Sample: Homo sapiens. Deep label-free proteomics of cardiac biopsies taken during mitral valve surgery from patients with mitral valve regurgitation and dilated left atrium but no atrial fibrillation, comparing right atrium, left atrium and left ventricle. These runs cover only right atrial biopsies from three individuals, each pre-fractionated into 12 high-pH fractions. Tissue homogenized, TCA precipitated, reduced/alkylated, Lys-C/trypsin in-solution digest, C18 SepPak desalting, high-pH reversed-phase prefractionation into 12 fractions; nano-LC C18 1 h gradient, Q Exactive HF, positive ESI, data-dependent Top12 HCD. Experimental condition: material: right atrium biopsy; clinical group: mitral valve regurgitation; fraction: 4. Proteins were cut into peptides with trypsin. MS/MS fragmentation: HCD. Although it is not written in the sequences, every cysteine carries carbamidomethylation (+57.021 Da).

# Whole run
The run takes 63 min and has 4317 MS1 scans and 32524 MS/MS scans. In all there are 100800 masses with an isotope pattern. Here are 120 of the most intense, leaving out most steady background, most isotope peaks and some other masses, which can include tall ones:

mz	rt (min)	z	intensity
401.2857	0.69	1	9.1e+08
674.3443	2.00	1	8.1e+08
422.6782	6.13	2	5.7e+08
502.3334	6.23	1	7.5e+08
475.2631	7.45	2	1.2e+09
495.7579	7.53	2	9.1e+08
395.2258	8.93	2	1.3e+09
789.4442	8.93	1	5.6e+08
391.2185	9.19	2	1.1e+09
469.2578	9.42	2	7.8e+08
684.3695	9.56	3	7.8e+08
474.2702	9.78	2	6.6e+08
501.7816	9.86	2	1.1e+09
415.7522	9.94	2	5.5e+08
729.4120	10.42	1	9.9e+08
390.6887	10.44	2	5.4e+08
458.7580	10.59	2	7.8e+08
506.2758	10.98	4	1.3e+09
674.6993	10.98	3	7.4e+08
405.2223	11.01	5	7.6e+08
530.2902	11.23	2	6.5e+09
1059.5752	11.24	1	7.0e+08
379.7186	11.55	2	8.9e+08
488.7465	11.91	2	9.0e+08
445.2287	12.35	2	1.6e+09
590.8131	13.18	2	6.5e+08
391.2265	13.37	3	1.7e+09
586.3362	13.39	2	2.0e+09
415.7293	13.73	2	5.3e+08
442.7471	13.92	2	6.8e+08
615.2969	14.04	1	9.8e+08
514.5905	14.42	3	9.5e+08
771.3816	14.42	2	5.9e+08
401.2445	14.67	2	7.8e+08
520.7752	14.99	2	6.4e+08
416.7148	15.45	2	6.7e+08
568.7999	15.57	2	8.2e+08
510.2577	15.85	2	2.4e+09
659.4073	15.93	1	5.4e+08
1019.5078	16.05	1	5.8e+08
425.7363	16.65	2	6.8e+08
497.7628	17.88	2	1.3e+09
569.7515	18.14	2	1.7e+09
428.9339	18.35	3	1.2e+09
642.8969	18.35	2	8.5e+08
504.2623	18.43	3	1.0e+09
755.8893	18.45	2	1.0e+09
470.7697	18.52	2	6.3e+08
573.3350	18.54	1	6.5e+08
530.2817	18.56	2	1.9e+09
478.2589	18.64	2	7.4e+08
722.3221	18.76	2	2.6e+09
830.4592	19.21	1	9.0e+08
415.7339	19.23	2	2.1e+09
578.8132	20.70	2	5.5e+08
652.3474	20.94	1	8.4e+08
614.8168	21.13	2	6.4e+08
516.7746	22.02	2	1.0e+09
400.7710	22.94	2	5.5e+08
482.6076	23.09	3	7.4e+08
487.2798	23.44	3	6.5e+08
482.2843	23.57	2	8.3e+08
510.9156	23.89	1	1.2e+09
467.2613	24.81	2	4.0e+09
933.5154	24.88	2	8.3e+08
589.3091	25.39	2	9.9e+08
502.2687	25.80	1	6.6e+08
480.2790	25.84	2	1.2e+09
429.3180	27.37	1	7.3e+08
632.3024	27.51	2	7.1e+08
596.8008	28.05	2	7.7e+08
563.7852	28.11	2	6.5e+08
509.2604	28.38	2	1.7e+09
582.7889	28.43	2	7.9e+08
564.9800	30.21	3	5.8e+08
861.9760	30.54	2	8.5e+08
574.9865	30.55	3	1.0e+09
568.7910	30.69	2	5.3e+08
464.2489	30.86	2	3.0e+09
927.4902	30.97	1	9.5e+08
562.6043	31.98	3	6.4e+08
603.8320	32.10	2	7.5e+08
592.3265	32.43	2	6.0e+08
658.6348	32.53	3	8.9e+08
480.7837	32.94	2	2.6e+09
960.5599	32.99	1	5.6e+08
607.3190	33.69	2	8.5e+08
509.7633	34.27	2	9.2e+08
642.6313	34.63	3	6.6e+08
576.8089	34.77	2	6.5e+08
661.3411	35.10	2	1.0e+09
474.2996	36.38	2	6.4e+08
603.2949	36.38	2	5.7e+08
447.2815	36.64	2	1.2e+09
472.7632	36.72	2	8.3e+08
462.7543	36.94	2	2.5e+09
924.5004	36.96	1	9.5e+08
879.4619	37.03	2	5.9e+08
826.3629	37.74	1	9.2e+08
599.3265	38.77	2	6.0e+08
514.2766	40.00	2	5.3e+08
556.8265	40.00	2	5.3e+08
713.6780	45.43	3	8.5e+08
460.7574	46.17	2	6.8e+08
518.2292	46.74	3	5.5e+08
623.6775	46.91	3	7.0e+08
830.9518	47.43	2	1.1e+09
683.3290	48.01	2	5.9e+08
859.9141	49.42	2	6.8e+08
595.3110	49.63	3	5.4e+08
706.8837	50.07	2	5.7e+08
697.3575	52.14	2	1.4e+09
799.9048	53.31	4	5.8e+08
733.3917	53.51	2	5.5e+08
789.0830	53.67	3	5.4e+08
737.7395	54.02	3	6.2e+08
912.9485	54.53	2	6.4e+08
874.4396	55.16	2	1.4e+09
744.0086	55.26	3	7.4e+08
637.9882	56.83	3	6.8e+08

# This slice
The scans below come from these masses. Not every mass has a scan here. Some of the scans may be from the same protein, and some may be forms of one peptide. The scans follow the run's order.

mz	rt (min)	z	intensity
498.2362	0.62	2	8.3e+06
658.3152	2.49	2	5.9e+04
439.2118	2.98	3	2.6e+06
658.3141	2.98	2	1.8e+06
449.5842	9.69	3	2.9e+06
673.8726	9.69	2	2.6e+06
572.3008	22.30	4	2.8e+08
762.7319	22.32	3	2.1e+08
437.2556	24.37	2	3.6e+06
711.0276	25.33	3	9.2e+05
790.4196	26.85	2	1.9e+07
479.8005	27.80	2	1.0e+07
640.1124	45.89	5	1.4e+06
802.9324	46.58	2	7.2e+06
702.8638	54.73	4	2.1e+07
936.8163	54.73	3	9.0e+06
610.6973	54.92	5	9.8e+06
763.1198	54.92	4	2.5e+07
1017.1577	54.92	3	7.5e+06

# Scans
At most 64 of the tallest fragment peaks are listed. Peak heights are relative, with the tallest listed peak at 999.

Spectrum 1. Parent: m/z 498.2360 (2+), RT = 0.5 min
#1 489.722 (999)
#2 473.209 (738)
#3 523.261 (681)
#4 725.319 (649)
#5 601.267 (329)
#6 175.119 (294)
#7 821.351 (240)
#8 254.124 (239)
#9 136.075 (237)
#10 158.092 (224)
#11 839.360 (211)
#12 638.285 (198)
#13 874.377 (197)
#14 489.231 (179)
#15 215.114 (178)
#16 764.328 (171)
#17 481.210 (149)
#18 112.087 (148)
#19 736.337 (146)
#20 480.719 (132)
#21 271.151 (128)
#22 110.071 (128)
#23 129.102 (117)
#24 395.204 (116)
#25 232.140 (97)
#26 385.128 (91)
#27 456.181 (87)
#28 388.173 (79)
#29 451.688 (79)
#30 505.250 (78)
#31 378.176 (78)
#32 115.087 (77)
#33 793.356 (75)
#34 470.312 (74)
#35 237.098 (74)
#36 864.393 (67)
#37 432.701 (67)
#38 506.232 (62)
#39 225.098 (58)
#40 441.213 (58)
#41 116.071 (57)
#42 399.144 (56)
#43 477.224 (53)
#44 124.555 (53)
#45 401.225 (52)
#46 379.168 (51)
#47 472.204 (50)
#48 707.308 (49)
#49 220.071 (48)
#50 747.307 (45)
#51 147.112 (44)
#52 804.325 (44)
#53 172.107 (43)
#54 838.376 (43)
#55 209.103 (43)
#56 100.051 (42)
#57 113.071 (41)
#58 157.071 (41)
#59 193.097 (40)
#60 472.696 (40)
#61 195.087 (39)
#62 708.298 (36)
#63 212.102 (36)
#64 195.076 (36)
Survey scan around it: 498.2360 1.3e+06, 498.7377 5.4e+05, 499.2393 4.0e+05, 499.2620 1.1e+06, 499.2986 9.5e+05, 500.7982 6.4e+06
Hits: {"NRSDQYGR": "confident"}
Marked peaks:
- R-NH3 immonium, 112.09
- Y immonium, 136.08
- y1-NH3, 158.09
- y1, 175.12
- y2-NH3, 215.11
- y2, 232.14
- b2-NH3, 254.12
- b2, 271.15
- y3-NH3, 378.18
- y3, 395.20
- y7-NH3++, 432.70
- y7++, 441.21
- b4-NH3, 456.18
- b4, 473.21
- precursor-H2O++, 489.23
- precursor-NH3++, 489.72
- y4-H2O, 505.25
- y4-NH3, 506.23
- y4, 523.26
- b5, 601.27
- y5, 638.29
- y6-H2O, 707.31
- y6-NH3, 708.30
- y6, 725.32
- a6, 736.34
- b6-NH3, 747.31
- b6, 764.33
- a7, 793.36
- b7-NH3, 804.33
- b7, 821.35
- y7-NH3, 864.39

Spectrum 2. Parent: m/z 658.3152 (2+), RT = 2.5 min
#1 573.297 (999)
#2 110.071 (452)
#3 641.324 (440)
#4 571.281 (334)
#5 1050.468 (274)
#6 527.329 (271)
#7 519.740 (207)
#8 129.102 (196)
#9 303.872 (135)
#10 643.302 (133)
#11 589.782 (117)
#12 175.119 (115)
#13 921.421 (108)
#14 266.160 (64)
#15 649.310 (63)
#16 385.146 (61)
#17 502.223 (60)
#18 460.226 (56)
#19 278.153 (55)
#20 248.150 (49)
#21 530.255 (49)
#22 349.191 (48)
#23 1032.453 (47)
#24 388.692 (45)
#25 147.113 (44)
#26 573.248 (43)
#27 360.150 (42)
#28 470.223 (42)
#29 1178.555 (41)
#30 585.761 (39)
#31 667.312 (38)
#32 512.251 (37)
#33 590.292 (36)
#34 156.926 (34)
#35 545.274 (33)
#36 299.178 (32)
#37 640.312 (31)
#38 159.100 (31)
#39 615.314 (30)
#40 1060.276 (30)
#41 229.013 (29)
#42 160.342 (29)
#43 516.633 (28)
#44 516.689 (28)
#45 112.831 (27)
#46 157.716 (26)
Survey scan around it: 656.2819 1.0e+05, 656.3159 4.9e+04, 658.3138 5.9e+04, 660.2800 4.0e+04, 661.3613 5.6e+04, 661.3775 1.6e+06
Hits: {"HKETGNHYAMK": "confident"}
Marked peaks:
- H immonium, 110.07
- y1-H2O, 129.10
- y1, 147.11
- b2-H2O, 248.15
- b2, 266.16
- y2, 278.15
- y3, 349.19
- y4, 512.25
- b9++, 519.74
- y10++, 589.78
- y5, 649.31
- b6, 667.31
- y8, 921.42
- y9-H2O, 1032.45
- y9, 1050.47
- y10, 1178.56

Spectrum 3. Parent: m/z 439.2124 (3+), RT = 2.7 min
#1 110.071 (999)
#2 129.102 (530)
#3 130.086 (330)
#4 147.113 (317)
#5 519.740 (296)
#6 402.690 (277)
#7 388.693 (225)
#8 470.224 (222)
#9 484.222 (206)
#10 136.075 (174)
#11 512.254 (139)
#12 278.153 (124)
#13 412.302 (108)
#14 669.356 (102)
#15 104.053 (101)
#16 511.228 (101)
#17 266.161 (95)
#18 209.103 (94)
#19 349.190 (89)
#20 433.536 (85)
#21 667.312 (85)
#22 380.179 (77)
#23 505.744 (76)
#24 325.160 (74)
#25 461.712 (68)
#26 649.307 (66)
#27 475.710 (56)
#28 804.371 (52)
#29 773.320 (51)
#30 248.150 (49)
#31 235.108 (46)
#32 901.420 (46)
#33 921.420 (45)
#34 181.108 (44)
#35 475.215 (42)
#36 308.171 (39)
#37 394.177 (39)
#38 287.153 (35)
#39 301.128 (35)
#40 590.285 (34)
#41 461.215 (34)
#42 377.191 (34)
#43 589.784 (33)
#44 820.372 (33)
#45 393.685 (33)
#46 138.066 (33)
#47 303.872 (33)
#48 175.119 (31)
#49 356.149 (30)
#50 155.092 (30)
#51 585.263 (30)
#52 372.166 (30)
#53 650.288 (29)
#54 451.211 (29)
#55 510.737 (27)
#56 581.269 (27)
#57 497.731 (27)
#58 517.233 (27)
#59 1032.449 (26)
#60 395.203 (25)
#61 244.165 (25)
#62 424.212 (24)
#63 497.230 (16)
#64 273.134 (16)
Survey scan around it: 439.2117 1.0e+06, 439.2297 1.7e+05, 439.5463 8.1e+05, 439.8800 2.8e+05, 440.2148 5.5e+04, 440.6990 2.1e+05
Same neutral mass as scan 2, in a different charge state and at about the same time. Recurring here: scan 2's b9++, y1, y2, y3, y4, y5, y8 and y10++.
Hits: {"HKETGNHYAMK": "confident"}
Marked peaks:
- M immonium, 104.05
- H immonium, 110.07
- y1-H2O, 129.10
- y1-NH3, 130.09
- Y immonium, 136.08
- y1, 147.11
- YA internal, 235.11
- b2-H2O, 248.15
- b2, 266.16
- HY-CO internal, 273.13
- y2, 278.15
- HY internal, 301.13
- y5++, 325.16
- y3, 349.19
- HYA internal, 372.17
- b3-H2O, 377.19
- b7-H2O++, 393.69
- b7-NH3++, 394.18
- b3, 395.20
- b7++, 402.69
- precursor-NH3+++, 433.54
- y8++, 461.22
- b8-H2O++, 475.22
- b8-NH3++, 475.71
- b8++, 484.22
- b9-H2O++, 510.74
- b9-NH3++, 511.23
- y4, 512.25
- b9++, 519.74
- y10-NH3++, 581.27
- b10++, 585.26
- y10++, 589.78
- y10++ 13C, 590.29
- y5, 649.31
- b6-NH3, 650.29
- b6, 667.31
- b7, 804.37
- y7, 820.37
- y8, 921.42
- y9-H2O, 1032.45

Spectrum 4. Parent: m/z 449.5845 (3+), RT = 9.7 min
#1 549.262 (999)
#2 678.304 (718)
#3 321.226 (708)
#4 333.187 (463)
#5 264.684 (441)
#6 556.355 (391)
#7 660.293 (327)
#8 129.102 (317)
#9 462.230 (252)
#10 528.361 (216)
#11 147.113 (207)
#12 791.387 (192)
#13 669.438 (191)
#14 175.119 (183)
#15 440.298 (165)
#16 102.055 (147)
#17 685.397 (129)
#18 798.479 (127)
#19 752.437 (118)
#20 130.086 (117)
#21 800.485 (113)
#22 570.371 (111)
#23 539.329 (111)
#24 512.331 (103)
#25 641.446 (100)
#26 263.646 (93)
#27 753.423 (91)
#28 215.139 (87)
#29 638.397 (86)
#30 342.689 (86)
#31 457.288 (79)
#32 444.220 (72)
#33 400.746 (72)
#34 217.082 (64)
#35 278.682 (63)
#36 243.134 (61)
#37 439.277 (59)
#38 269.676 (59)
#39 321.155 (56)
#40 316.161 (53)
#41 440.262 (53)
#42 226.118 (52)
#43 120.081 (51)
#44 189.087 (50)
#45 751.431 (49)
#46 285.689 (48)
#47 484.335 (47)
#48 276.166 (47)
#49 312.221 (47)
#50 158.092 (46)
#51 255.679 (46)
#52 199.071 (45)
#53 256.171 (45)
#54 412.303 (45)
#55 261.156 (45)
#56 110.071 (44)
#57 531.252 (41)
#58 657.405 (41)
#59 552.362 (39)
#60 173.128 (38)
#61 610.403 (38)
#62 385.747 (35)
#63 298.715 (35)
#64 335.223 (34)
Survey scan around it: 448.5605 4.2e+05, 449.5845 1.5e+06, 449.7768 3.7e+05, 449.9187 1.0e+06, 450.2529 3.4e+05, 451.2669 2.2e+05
Hits: {"KRATVLESEGTR": "confident"}
Marked peaks:
- E immonium, 102.06
- y1-NH3, 158.09
- y1, 175.12
- ES-CO internal, 189.09
- ES-H2O internal, 199.07
- LE-CO internal, 215.14
- ES internal, 217.08
- LE internal, 243.13
- b5-H2O++, 269.68
- y2, 276.17
- b5++, 278.68
- y3-NH3, 316.16
- y3, 333.19
- b6++, 335.22
- b4-H2O, 439.28
- b4-NH3, 440.26
- y4-H2O, 444.22
- b4, 457.29
- y4, 462.23
- a5, 528.36
- y5-H2O, 531.25
- b5-NH3, 539.33
- y5, 549.26
- b5, 556.36
- a6, 641.45
- y6-H2O, 660.29
- b6, 669.44
- y6, 678.30
- y7, 791.39
- b7, 798.48

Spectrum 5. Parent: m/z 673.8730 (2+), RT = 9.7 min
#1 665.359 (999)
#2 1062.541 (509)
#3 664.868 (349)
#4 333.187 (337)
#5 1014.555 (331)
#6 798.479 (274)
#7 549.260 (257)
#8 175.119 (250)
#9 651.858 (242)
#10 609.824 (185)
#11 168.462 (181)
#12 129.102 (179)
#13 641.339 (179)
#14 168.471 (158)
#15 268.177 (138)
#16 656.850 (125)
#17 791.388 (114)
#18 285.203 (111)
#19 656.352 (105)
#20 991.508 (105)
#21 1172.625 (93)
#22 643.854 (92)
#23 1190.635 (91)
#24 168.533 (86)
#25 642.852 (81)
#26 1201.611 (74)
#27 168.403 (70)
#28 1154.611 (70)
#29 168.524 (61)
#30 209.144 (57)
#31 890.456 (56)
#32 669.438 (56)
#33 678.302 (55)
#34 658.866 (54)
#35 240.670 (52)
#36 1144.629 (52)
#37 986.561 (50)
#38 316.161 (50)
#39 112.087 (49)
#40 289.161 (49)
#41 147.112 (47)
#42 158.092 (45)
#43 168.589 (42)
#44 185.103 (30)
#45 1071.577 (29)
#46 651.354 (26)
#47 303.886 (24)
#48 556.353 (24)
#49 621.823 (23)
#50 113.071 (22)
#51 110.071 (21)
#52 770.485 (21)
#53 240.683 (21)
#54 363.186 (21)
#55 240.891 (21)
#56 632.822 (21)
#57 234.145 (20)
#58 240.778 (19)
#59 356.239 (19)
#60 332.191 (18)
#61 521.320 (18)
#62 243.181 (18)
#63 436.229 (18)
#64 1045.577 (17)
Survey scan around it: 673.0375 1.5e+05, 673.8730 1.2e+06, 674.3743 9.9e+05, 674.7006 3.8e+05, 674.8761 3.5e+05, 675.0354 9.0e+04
Same neutral mass as scan 4, at another charge and at about the same time. The peaks in common include scan 4's b5, b6, b7, y1, y3, y5, y6 and y7.
Hits: {"KRATVLESEGTR": "confident"}
Marked peaks:
- R-NH3 immonium, 112.09
- y1-NH3, 158.09
- y1, 175.12
- b2-NH3, 268.18
- b2, 285.20
- y3-NH3, 316.16
- y3, 333.19
- b3, 356.24
- y5, 549.26
- b5, 556.35
- y11++, 609.82
- precursor-H2O++, 664.87
- precursor-NH3++, 665.36
- b6, 669.44
- y6, 678.30
- a7, 770.49
- y7, 791.39
- b7, 798.48
- y8, 890.46
- a9, 986.56
- y9, 991.51
- b9, 1014.56
- y10, 1062.54
- b10, 1071.58
- a11, 1144.63
- b11-H2O, 1154.61
- b11, 1172.63
- y11-NH3, 1201.61

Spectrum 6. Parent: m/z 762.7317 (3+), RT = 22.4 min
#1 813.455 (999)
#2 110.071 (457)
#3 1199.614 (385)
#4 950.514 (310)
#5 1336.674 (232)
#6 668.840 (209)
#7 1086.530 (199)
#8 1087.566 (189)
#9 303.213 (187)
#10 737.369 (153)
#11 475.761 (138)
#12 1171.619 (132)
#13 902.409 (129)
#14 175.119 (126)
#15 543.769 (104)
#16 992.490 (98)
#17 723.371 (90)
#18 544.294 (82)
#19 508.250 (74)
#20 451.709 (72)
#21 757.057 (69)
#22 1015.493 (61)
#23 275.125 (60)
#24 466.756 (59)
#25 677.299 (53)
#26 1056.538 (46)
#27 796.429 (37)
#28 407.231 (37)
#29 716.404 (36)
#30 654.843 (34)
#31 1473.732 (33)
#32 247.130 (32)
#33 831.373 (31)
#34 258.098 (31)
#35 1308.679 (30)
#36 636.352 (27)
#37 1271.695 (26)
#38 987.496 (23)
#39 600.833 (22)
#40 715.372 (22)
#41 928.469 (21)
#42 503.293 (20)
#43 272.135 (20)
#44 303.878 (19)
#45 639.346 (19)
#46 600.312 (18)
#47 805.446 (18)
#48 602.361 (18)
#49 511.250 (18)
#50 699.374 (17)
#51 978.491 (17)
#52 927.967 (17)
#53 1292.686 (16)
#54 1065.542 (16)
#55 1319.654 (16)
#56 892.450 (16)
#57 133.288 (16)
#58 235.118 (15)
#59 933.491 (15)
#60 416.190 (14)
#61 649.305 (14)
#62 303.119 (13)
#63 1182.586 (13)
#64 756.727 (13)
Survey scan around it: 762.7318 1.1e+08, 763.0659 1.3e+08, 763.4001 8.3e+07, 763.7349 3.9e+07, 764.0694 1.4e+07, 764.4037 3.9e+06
Hits: {"RDQNYPGAIAIHHPNVAEKR": "confident"}
Marked peaks:
- H immonium, 110.07
- y1, 175.12
- HP internal, 235.12
- HH-CO internal, 247.13
- b2, 272.14
- HH internal, 275.13
- y2, 303.21
- y7++, 407.23
- b7++, 416.19
- b8++, 451.71
- y8-H2O++, 466.76
- y8++, 475.76
- y4, 503.29
- b9++, 508.25
- PNVAE internal, 511.25
- b10++, 543.77
- y9++, 544.29
- b11++, 600.31
- y10++, 600.83
- y5, 602.36
- y11++, 636.35
- PNVAEK internal, 639.35
- a5, 649.31
- b12++, 668.84
- b5, 677.30
- y6-NH3, 699.37
- y6, 716.40
- b13++, 737.37
- precursor-H2O+++, 756.73
- precursor-NH3+++, 757.06
- y7-NH3, 796.43
- y15++, 805.45
- y7, 813.46
- b7, 831.37
- b16++, 892.45
- b8, 902.41
- b17++, 927.97
- b17++ 13C, 928.47
- y8-NH3, 933.49
- y8, 950.51
- a9, 987.50
- b18++, 992.49
- b9, 1015.49
- b19++, 1056.54
- y19++, 1065.54
- b10, 1086.53
- y9, 1087.57
- a11, 1171.62
- b11-NH3, 1182.59
- b11, 1199.61
- y11, 1271.70
- a12, 1308.68
- b12-NH3, 1319.65
- b12, 1336.67
- b13, 1473.73

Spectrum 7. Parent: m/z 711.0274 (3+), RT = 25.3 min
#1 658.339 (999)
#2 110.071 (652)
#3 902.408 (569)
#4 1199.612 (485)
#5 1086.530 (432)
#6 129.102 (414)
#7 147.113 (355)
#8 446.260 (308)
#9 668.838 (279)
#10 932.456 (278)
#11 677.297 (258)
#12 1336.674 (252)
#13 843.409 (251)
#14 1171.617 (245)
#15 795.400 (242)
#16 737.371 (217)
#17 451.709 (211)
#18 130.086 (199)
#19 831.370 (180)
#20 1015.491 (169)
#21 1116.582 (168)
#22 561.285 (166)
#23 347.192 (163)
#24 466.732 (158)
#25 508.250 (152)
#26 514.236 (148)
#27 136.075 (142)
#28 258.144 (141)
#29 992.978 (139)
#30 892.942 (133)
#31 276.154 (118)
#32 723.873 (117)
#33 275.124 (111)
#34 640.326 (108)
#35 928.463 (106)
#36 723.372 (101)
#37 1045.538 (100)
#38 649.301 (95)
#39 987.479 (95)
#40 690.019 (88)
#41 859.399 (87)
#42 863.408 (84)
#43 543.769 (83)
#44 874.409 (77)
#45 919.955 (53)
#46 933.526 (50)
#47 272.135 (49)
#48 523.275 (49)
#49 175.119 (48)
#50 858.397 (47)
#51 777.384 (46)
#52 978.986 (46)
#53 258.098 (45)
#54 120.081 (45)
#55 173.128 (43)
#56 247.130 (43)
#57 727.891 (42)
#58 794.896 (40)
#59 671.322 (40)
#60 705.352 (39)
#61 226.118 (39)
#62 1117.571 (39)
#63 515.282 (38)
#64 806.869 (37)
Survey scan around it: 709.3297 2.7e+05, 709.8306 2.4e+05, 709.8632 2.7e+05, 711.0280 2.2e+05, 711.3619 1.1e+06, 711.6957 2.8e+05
Compared with scan 6, the neutral mass is about 155.11 Da lighter. Shared peaks include that scan's b9, b9++, b10, b10++, b11, b12, b12++ and b13++. Moved by the same mass, divided by the ion's charge: scan 6's y6 to 561.29 (y5 here), y7 to 658.34 (y6 here), y8 to 795.40 (y7 here), y9 to 932.46 (y8 here), y9++ to 466.73 (y8++ here).
Hits: {"RDQNYPGAIAIHHPN(+0.98)VAEK": "confident"}
Marked peaks:
- H immonium, 110.07
- y1-H2O, 129.10
- y1-NH3, 130.09
- Y immonium, 136.08
- y1, 147.11
- PGA internal, 226.12
- HH-CO internal, 247.13
- y2-H2O, 258.14
- b2, 272.14
- HH internal, 275.12
- y2, 276.15
- y3, 347.19
- y4, 446.26
- b8++, 451.71
- y8++, 466.73
- b9++, 508.25
- b4, 514.24
- y9++, 523.28
- b10++, 543.77
- y5, 561.29
- y6-H2O, 640.33
- a5, 649.30
- y6, 658.34
- b12++, 668.84
- b5, 677.30
- precursor-NH3+++, 705.35
- y14++, 727.89
- b13++, 737.37
- y7-H2O, 777.38
- y7, 795.40
- b7, 831.37
- b15++, 843.41
- a8, 874.41
- b16++, 892.94
- b8, 902.41
- b17-NH3++, 919.96
- b17++, 928.46
- y8, 932.46
- y18-H2O++, 978.99
- b18++, 992.98
- b9, 1015.49
- y9, 1045.54
- b10, 1086.53
- y10, 1116.58
- a11, 1171.62
- b11, 1199.61
- b12, 1336.67

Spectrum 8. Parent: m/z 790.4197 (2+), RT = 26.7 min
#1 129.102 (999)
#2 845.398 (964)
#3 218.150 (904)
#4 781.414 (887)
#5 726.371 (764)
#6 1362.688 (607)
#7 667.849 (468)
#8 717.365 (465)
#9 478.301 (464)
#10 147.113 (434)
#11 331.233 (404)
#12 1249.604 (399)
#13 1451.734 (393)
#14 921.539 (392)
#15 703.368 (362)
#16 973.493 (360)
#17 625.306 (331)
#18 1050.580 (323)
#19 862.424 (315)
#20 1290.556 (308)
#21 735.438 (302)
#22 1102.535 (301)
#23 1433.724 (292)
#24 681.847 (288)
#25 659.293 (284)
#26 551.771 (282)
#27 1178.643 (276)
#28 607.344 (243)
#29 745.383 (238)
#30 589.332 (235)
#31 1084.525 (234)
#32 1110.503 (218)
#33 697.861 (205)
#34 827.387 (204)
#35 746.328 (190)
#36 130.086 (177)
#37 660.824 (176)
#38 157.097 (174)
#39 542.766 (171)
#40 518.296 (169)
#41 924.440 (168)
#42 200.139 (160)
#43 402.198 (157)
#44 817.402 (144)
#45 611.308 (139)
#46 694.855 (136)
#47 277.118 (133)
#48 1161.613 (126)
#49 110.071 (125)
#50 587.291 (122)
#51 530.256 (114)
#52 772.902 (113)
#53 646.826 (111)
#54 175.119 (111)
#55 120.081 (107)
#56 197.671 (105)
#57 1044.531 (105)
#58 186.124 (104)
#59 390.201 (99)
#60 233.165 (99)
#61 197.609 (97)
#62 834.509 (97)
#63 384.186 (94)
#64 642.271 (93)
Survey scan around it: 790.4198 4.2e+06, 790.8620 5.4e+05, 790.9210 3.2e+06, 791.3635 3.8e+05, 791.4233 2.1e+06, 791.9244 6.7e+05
Hits: {"KGSEQESVKEFLAK": "confident"}
Marked peaks:
- F immonium, 120.08
- y1-H2O, 129.10
- y1-NH3, 130.09
- y1, 147.11
- b2, 186.12
- y2-H2O, 200.14
- y2, 218.15
- EF internal, 277.12
- y3, 331.23
- b4-H2O, 384.19
- EFL internal, 390.20
- b4, 402.20
- y4, 478.30
- KEFL internal, 518.30
- b5, 530.26
- b10-H2O++, 542.77
- b10++, 551.77
- y5-H2O, 589.33
- y5, 607.34
- b11++, 625.31
- b6-NH3, 642.27
- b6, 659.29
- b12++, 681.85
- y12++, 697.86
- b13++, 717.37
- y13++, 726.37
- y6, 735.44
- b7, 746.33
- precursor-H2O++, 781.41
- a8, 817.40
- b8-H2O, 827.39
- y7, 834.51
- b8, 845.40
- y8, 921.54
- b9, 973.49
- y9, 1050.58
- b10-H2O, 1084.53
- b10, 1102.54
- y10-NH3, 1161.61
- y10, 1178.64
- b11, 1249.60
- b12, 1362.69
- b13, 1433.72
- y13, 1451.73

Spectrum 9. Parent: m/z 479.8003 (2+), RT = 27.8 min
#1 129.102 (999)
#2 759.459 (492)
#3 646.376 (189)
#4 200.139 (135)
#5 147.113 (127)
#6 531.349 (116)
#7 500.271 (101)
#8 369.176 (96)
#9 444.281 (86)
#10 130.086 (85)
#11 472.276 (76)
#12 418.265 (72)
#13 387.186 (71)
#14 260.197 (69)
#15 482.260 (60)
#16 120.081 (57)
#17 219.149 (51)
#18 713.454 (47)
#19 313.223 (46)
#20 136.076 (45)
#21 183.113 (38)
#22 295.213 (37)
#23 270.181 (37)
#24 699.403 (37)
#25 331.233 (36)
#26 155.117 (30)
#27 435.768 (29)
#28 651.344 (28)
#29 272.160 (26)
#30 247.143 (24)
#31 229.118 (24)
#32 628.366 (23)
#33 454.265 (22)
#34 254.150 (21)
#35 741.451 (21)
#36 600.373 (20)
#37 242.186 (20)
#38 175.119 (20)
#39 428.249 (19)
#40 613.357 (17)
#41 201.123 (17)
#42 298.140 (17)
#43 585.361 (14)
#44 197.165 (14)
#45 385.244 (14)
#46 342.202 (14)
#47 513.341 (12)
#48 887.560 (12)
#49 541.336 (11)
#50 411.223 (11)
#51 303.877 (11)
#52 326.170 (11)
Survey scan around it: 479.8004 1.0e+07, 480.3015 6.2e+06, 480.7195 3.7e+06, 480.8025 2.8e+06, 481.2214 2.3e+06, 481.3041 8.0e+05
Hits: {"AKLDISAIK": "confident"}
Marked peaks:
- y1-H2O, 129.10
- y1-NH3, 130.09
- y1, 147.11
- b2-NH3, 183.11
- b2, 200.14
- y4-NH3++, 201.12
- LD internal, 229.12
- y2-H2O, 242.19
- ISA-H2O internal, 254.15
- y2, 260.20
- ISA internal, 272.16
- b3-H2O, 295.21
- b3, 313.22
- y3, 331.23
- LDI internal, 342.20
- ISAI internal, 385.24
- DISA internal, 387.19
- b4-NH3, 411.22
- y4, 418.27
- b4, 428.25
- y8-NH3++, 435.77
- y8++, 444.28
- y5-H2O, 513.34
- y5, 531.35
- b5, 541.34
- a6, 600.37
- b6, 628.37
- y6, 646.38
- b7, 699.40
- y7-H2O, 741.45
- y7, 759.46
- y8, 887.56

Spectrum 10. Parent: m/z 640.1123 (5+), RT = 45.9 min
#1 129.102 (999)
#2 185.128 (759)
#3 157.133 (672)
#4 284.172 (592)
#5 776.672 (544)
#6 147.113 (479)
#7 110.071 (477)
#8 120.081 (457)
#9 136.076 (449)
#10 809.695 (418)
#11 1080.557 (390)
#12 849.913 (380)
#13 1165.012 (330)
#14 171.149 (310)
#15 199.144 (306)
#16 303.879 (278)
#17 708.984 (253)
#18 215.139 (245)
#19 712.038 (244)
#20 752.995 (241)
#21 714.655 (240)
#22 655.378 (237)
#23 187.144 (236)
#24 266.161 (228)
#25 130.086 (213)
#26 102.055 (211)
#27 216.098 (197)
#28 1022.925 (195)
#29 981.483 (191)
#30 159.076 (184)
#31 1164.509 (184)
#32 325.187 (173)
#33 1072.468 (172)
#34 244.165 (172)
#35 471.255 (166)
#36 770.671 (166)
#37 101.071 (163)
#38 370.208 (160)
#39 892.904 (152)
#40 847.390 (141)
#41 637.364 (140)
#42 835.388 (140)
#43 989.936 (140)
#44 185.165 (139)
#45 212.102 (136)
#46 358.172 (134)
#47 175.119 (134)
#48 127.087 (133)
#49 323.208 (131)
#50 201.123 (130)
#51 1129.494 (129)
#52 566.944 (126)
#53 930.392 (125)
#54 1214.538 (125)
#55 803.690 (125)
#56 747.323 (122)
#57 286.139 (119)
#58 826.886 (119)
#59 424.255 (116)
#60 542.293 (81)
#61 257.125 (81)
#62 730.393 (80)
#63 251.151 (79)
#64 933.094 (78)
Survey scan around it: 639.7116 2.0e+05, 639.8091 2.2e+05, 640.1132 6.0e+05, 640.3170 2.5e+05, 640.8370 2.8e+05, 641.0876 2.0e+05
Hits: {"IALTGGAALVADYGHDGTKTDTFRGFCDHK selected as M+2": "fairly confident"}
Marked peaks:
- H immonium, 110.07
- F immonium, 120.08
- y1-H2O, 129.10
- y1-NH3, 130.09
- Y immonium, 136.08
- y1, 147.11
- a2, 157.13
- TG internal, 159.08
- b2, 185.13
- LT-CO internal, 187.14
- LT internal, 215.14
- TGG internal, 216.10
- GGAA internal, 257.13
- y2-H2O, 266.16
- y2, 284.17
- VAD internal, 286.14
- b8-H2O, 637.36
- b8, 655.38
- y18+++, 714.66
- y19+++, 753.00
- y20+++, 776.67
- y21+++, 809.70
- y14-NH3++, 826.89
- y14++, 835.39
- y22+++, 847.39
- y15++, 892.90
- y17++, 989.94
- y20++, 1164.51
- y20++ 13C, 1165.01

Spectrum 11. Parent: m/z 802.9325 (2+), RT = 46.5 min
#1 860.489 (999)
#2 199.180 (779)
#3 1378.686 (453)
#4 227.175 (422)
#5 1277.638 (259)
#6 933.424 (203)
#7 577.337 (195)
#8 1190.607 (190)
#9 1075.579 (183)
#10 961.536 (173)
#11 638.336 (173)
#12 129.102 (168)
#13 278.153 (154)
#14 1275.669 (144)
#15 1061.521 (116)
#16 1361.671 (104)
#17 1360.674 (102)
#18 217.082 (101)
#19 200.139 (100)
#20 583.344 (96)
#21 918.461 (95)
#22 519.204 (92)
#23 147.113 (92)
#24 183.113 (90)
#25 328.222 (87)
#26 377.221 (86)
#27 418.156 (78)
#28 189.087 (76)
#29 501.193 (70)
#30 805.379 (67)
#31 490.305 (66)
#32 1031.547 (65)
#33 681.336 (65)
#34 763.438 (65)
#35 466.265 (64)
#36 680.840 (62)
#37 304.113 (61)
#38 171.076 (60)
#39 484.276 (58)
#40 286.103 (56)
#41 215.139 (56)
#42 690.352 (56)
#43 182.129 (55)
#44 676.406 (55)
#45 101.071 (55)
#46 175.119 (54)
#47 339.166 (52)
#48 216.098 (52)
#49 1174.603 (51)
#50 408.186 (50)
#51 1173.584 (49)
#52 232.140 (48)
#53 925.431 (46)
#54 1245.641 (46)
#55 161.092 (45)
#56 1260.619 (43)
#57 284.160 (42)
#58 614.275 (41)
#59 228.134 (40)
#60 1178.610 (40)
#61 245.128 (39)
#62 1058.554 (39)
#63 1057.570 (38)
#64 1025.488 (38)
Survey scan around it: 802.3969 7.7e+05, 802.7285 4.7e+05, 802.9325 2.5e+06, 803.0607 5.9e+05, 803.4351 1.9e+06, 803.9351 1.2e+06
Hits: {"LITSDNTPSVSLVMK": "confident"}
Marked peaks:
- y1-H2O, 129.10
- y1, 147.11
- TS-CO internal, 161.09
- TS-H2O internal, 171.08
- TS internal, 189.09
- a2, 199.18
- IT internal, 215.14
- NT internal, 216.10
- b2, 227.18
- y2, 278.15
- PSV internal, 284.16
- TSD-H2O internal, 286.10
- TSD internal, 304.11
- b3, 328.22
- y3, 377.22
- TSDN internal, 418.16
- PSVSL internal, 484.28
- y4, 490.31
- y5, 577.34
- PSVSLV internal, 583.34
- y6, 676.41
- y13-H2O++, 680.84
- y13-NH3++, 681.34
- y7, 763.44
- y8, 860.49
- y9, 961.54
- y10-H2O, 1057.57
- y10-NH3, 1058.55
- y10, 1075.58
- y11-NH3, 1173.58
- y11, 1190.61
- y12-NH3, 1260.62
- y12, 1277.64
- y13-H2O, 1360.67
- y13-NH3, 1361.67
- y13, 1378.69

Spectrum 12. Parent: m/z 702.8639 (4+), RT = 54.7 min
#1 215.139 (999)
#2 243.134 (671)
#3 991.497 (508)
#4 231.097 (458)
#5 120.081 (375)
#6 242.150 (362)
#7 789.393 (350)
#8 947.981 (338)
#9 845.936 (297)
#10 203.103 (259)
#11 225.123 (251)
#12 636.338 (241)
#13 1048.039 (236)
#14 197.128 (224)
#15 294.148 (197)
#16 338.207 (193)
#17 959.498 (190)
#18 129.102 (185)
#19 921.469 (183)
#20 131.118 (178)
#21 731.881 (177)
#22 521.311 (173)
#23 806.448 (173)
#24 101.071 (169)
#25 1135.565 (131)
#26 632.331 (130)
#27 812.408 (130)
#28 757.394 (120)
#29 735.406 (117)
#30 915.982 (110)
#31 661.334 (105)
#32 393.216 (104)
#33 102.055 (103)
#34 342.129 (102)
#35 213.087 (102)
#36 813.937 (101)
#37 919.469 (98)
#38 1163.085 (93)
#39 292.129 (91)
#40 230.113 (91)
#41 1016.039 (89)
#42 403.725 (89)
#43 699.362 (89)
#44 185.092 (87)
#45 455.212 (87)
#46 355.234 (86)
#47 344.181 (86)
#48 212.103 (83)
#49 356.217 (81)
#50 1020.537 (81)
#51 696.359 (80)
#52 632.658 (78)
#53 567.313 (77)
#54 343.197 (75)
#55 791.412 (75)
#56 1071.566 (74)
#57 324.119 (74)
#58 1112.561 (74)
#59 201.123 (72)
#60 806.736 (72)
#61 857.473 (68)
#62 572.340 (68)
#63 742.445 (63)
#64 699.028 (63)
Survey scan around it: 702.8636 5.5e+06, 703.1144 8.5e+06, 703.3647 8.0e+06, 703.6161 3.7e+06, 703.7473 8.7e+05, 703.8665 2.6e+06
Hits: {"ELLQTELSGFLDAQKDVDAVDKVM(+15.99)K": "confident"}
Marked peaks:
- Q immonium, 101.07
- a1, 102.06
- F immonium, 120.08
- y1-H2O, 129.10
- LS internal, 201.12
- TE-CO internal, 203.10
- QT-H2O internal, 212.10
- TE-H2O internal, 213.09
- a2, 215.14
- b2-H2O, 225.12
- QT internal, 230.11
- TE internal, 231.10
- LQ internal, 242.15
- b2, 243.13
- SGF internal, 292.13
- y2, 294.15
- b3-H2O, 338.21
- LQT internal, 343.20
- TEL internal, 344.18
- LLQ internal, 355.23
- b3, 356.22
- y3, 393.22
- y7++, 403.73
- y4, 521.31
- b5-H2O, 567.31
- y5-CH4SO, 572.34
- y11++, 632.33
- y5, 636.34
- y18+++, 661.33
- y12++, 696.36
- y19+++, 699.03
- y19+++ 13C, 699.36
- y13++, 731.88
- y6, 735.41
- y7-CH4SO, 742.45
- y14-CH4SO++, 757.39
- y14++, 789.39
- y7, 806.45
- y15-CH4SO++, 813.94
- y15++, 845.94
- y8-CH4SO, 857.47
- y17-CH4SO++, 915.98
- y16++, 919.47
- y8, 921.47
- y17++, 947.98
- y18-CH4SO++, 959.50
- y18++, 991.50
- y19-CH4SO++, 1016.04
- y9, 1020.54
- y19++, 1048.04
- y10-CH4SO, 1071.57
- y20++, 1112.56
- y10, 1135.57
- y21++, 1163.09

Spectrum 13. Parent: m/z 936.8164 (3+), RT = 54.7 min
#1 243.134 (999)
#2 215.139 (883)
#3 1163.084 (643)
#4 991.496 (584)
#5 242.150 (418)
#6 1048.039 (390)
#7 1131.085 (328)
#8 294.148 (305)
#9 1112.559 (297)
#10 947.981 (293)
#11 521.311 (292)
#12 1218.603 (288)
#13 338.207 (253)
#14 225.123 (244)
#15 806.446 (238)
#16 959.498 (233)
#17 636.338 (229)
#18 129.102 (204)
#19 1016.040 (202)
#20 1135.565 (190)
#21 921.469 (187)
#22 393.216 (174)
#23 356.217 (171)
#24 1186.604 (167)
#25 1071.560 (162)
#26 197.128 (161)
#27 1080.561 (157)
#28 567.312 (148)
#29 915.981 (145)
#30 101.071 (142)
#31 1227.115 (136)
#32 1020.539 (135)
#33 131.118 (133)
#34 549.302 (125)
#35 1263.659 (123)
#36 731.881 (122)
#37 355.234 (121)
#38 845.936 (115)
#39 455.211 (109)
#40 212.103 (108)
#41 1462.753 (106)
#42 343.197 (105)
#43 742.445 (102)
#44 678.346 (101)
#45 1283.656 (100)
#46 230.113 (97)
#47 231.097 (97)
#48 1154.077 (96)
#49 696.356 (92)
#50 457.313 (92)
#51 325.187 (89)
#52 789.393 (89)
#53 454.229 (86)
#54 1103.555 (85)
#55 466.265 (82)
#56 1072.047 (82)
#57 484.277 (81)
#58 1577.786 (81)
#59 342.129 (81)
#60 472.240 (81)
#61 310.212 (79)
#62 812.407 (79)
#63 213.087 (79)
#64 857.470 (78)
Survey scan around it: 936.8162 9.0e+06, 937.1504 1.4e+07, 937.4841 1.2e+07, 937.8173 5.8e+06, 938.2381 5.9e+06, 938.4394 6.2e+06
The same neutral mass as scan 12, in a different charge state and at about the same time. The peaks in common include scan 12's y13++, y14++, y15++, y17++, y18++, y19++, y20++ and y21++.
Hits: {"ELLQTELSGFLDAQKDVDAVDKVM(+15.99)K": "confident"}
Marked peaks:
- Q immonium, 101.07
- y1-H2O, 129.10
- QT-H2O internal, 212.10
- TE-H2O internal, 213.09
- a2, 215.14
- b2-H2O, 225.12
- QT internal, 230.11
- TE internal, 231.10
- LQ internal, 242.15
- b2, 243.13
- y2, 294.15
- LQT-H2O internal, 325.19
- b3-H2O, 338.21
- LQT internal, 343.20
- LLQ internal, 355.23
- b3, 356.22
- y3, 393.22
- y4-CH4SO, 457.31
- b4-H2O, 466.27
- LQTE internal, 472.24
- b4, 484.28
- y4, 521.31
- b5-H2O, 567.31
- y5, 636.34
- y12++, 696.36
- y13++, 731.88
- y7-CH4SO, 742.45
- y14++, 789.39
- y7, 806.45
- y15++, 845.94
- y8-CH4SO, 857.47
- y17-CH4SO++, 915.98
- y8, 921.47
- y17++, 947.98
- y18-CH4SO++, 959.50
- y18++, 991.50
- y19-CH4SO++, 1016.04
- y9, 1020.54
- y19++, 1048.04
- y10-CH4SO, 1071.56
- y20-CH4SO++, 1080.56
- y20-H2O++, 1103.56
- y20++, 1112.56
- y21-CH4SO++, 1131.09
- y10, 1135.57
- y21-H2O++, 1154.08
- y21++, 1163.08
- y22-NH3++, 1218.60
- y22++, 1227.12
- y11, 1263.66
- y23++, 1283.66
- y13, 1462.75
- y14, 1577.79

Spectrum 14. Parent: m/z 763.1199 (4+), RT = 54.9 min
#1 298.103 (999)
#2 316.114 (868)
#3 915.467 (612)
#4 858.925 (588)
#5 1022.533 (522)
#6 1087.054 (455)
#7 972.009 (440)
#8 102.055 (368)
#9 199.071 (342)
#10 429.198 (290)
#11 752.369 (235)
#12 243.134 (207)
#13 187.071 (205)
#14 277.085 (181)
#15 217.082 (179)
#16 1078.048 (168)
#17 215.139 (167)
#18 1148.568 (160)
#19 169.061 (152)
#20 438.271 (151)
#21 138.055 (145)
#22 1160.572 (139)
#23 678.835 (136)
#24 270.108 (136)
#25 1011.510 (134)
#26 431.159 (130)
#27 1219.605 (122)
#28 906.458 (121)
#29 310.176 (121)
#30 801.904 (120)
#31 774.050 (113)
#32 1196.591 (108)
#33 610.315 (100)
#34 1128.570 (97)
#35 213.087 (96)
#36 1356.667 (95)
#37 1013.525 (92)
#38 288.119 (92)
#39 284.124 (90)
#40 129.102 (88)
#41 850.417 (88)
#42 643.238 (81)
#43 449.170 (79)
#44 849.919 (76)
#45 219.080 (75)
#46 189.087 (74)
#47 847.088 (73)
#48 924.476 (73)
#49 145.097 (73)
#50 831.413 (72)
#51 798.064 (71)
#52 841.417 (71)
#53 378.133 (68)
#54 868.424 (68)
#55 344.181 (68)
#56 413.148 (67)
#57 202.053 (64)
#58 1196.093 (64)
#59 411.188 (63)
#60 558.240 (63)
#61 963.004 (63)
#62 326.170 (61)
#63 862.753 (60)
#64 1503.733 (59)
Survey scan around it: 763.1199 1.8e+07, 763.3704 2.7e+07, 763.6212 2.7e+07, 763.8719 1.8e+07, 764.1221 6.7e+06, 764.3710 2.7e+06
Hits: {"(+42.01)-GSELETAM(+15.99)ETLINVFHAHSGKEGDKYK": "confident"}
Marked peaks:
- E immonium, 102.06
- y1-H2O, 129.10
- b2-H2O, 169.06
- b2, 187.07
- SE-CO internal, 189.09
- SE-H2O internal, 199.07
- TL internal, 215.14
- SE internal, 217.08
- AM(+15.99) internal, 219.08
- EL internal, 243.13
- M(+15.99)E internal, 277.09
- a3, 288.12
- b3-H2O, 298.10
- y2, 310.18
- b3, 316.11
- LET-H2O internal, 326.17
- LET internal, 344.18
- M(+15.99)ET internal, 378.13
- b4-H2O, 411.19
- b4, 429.20
- y3, 438.27
- ETAM(+15.99) internal, 449.17
- b5, 558.24
- y5, 610.32
- y12++, 678.84
- y13++, 752.37
- y20+++, 774.05
- y14++, 801.90
- y22+++, 831.41
- y15-H2O++, 849.92
- y15-H2O++ 13C, 850.42
- y15++, 858.93
- y8-H2O, 906.46
- y16++, 915.47
- y8, 924.48
- y17-H2O++, 963.00
- y17++, 972.01
- y9, 1011.51
- y18-H2O++, 1013.53
- y18++, 1022.53
- y19-H2O++, 1078.05
- y19++, 1087.05
- y20-CH4SO++, 1128.57
- y10, 1148.57
- y20++, 1160.57
- y21++, 1196.09
- y21++ 13C, 1196.59
- y11, 1219.61
- y12, 1356.67
- y13, 1503.73

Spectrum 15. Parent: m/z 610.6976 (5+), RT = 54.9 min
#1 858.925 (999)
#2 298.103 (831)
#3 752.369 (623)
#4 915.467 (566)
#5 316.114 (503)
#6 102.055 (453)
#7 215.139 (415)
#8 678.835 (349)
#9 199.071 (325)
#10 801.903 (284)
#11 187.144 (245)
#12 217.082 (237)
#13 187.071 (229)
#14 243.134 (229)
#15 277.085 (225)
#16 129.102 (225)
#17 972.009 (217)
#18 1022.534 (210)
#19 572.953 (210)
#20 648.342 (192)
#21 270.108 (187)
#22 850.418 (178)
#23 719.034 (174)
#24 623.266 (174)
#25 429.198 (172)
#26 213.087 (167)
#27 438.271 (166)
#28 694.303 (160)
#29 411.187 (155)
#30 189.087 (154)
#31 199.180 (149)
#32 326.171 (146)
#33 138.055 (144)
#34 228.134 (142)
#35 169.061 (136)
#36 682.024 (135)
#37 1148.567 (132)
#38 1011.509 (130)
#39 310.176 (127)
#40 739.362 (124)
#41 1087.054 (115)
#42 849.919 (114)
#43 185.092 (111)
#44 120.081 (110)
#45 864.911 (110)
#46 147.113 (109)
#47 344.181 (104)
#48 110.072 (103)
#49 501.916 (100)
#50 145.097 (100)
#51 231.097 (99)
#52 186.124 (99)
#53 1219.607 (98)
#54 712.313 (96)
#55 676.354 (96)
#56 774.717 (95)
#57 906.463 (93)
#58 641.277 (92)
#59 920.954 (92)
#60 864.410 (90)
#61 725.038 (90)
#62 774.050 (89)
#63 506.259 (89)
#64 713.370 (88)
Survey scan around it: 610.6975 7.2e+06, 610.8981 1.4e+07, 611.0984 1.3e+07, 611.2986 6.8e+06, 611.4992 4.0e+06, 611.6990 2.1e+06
The same neutral mass as scan 14, in a different charge state and at about the same time. Shared peaks include scan 14's y13++, y14++, y15++, y16++, y17++, y18++, y19++ and y20+++.
Hits: {"(+42.01)-GSELETAM(+15.99)ETLINVFHAHSGKEGDKYK": "confident"}
Marked peaks:
- E immonium, 102.06
- H immonium, 110.07
- F immonium, 120.08
- y1-H2O, 129.10
- y1, 147.11
- b2-H2O, 169.06
- GK internal, 186.12
- b2, 187.07
- TL-CO internal, 187.14
- SE-CO internal, 189.09
- SE-H2O internal, 199.07
- ET-H2O internal, 213.09
- TL internal, 215.14
- SE internal, 217.08
- IN internal, 228.13
- ET internal, 231.10
- EL internal, 243.13
- M(+15.99)E internal, 277.09
- b3-H2O, 298.10
- y2, 310.18
- b3, 316.11
- LET-H2O internal, 326.17
- LET internal, 344.18
- b4-H2O, 411.19
- b4, 429.20
- y3, 438.27
- y13+++, 501.92
- y9++, 506.26
- y15+++, 572.95
- b6-H2O, 641.28
- y17+++, 648.34
- y12++, 678.84
- y18+++, 682.02
- b7-H2O, 712.31
- y19+++, 725.04
- y6, 739.36
- y13++, 752.37
- y20+++, 774.05
- y14++, 801.90
- y15-H2O++, 849.92
- y15-H2O++ 13C, 850.42
- y15++, 858.93
- y8-H2O, 906.46
- y16++, 915.47
- y17++, 972.01
- y9, 1011.51
- y18++, 1022.53
- y19++, 1087.05
- y10, 1148.57
- y11, 1219.61

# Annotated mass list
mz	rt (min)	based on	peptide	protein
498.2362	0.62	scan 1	NRSDQYGR	Protease 1 (P15636) of Achromobacter lyticus, a contaminant
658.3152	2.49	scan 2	HKETGNHYAMK	PRKACA
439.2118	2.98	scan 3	HKETGNHYAMK	PRKACA
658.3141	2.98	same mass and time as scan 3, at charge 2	HKETGNHYAMK	PRKACA
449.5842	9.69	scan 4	KRATVLESEGTR	STOML2
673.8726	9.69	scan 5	KRATVLESEGTR	STOML2
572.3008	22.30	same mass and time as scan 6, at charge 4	RDQNYPGAIAIHHPNVAEKR	Protease 1 (P15636) of Achromobacter lyticus, a contaminant
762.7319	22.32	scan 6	RDQNYPGAIAIHHPNVAEKR	Protease 1 (P15636) of Achromobacter lyticus, a contaminant
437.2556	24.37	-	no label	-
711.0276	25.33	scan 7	RDQNYPGAIAIHHPN(+0.98)VAEK	Protease 1 (P15636) of Achromobacter lyticus, a contaminant
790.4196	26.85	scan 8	KGSEQESVKEFLAK	PRKACA
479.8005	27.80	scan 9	AKLDISAIK	PLCL1
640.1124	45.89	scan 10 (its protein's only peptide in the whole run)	IALTGGAALVADYGHDGTKTDTFRGFCDHK selected as M+2	NDUFAF7 (rests on one peptide)
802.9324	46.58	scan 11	LITSDNTPSVSLVMK	PLCL1
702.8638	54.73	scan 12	ELLQTELSGFLDAQKDVDAVDKVM(+15.99)K	S100A1
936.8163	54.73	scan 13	ELLQTELSGFLDAQKDVDAVDKVM(+15.99)K	S100A1
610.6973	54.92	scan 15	(+42.01)-GSELETAM(+15.99)ETLINVFHAHSGKEGDKYK	S100A1
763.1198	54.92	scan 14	(+42.01)-GSELETAM(+15.99)ETLINVFHAHSGKEGDKYK	S100A1
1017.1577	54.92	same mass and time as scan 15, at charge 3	(+42.01)-GSELETAM(+15.99)ETLINVFHAHSGKEGDKYK	S100A1

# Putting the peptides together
- Scans 1, 6 and 7: 3 peptides of Protease 1 (P15636, Achromobacter lyticus), a common contaminant. These scans cover residues 342-361 and 427-434 of its 653 residues.
- Scans 2, 3 and 8: 2 peptides of cAMP-dependent protein kinase catalytic subunit alpha (PRKACA, P17612). These scans cover residues 9-22 and 63-73 of its 351 residues.
- Scans 9 and 11: 2 peptides of Inactive phospholipase C-like protein 1 (PLCL1, Q15111). These scans cover residues 156-164 and 934-948 of its 1095 residues.
- Scans 12, 13, 14 and 15: 2 peptides of Protein S100-A1 (S100A1, P23297). These scans cover residues 2-28 and 36-60 of its 94 residues.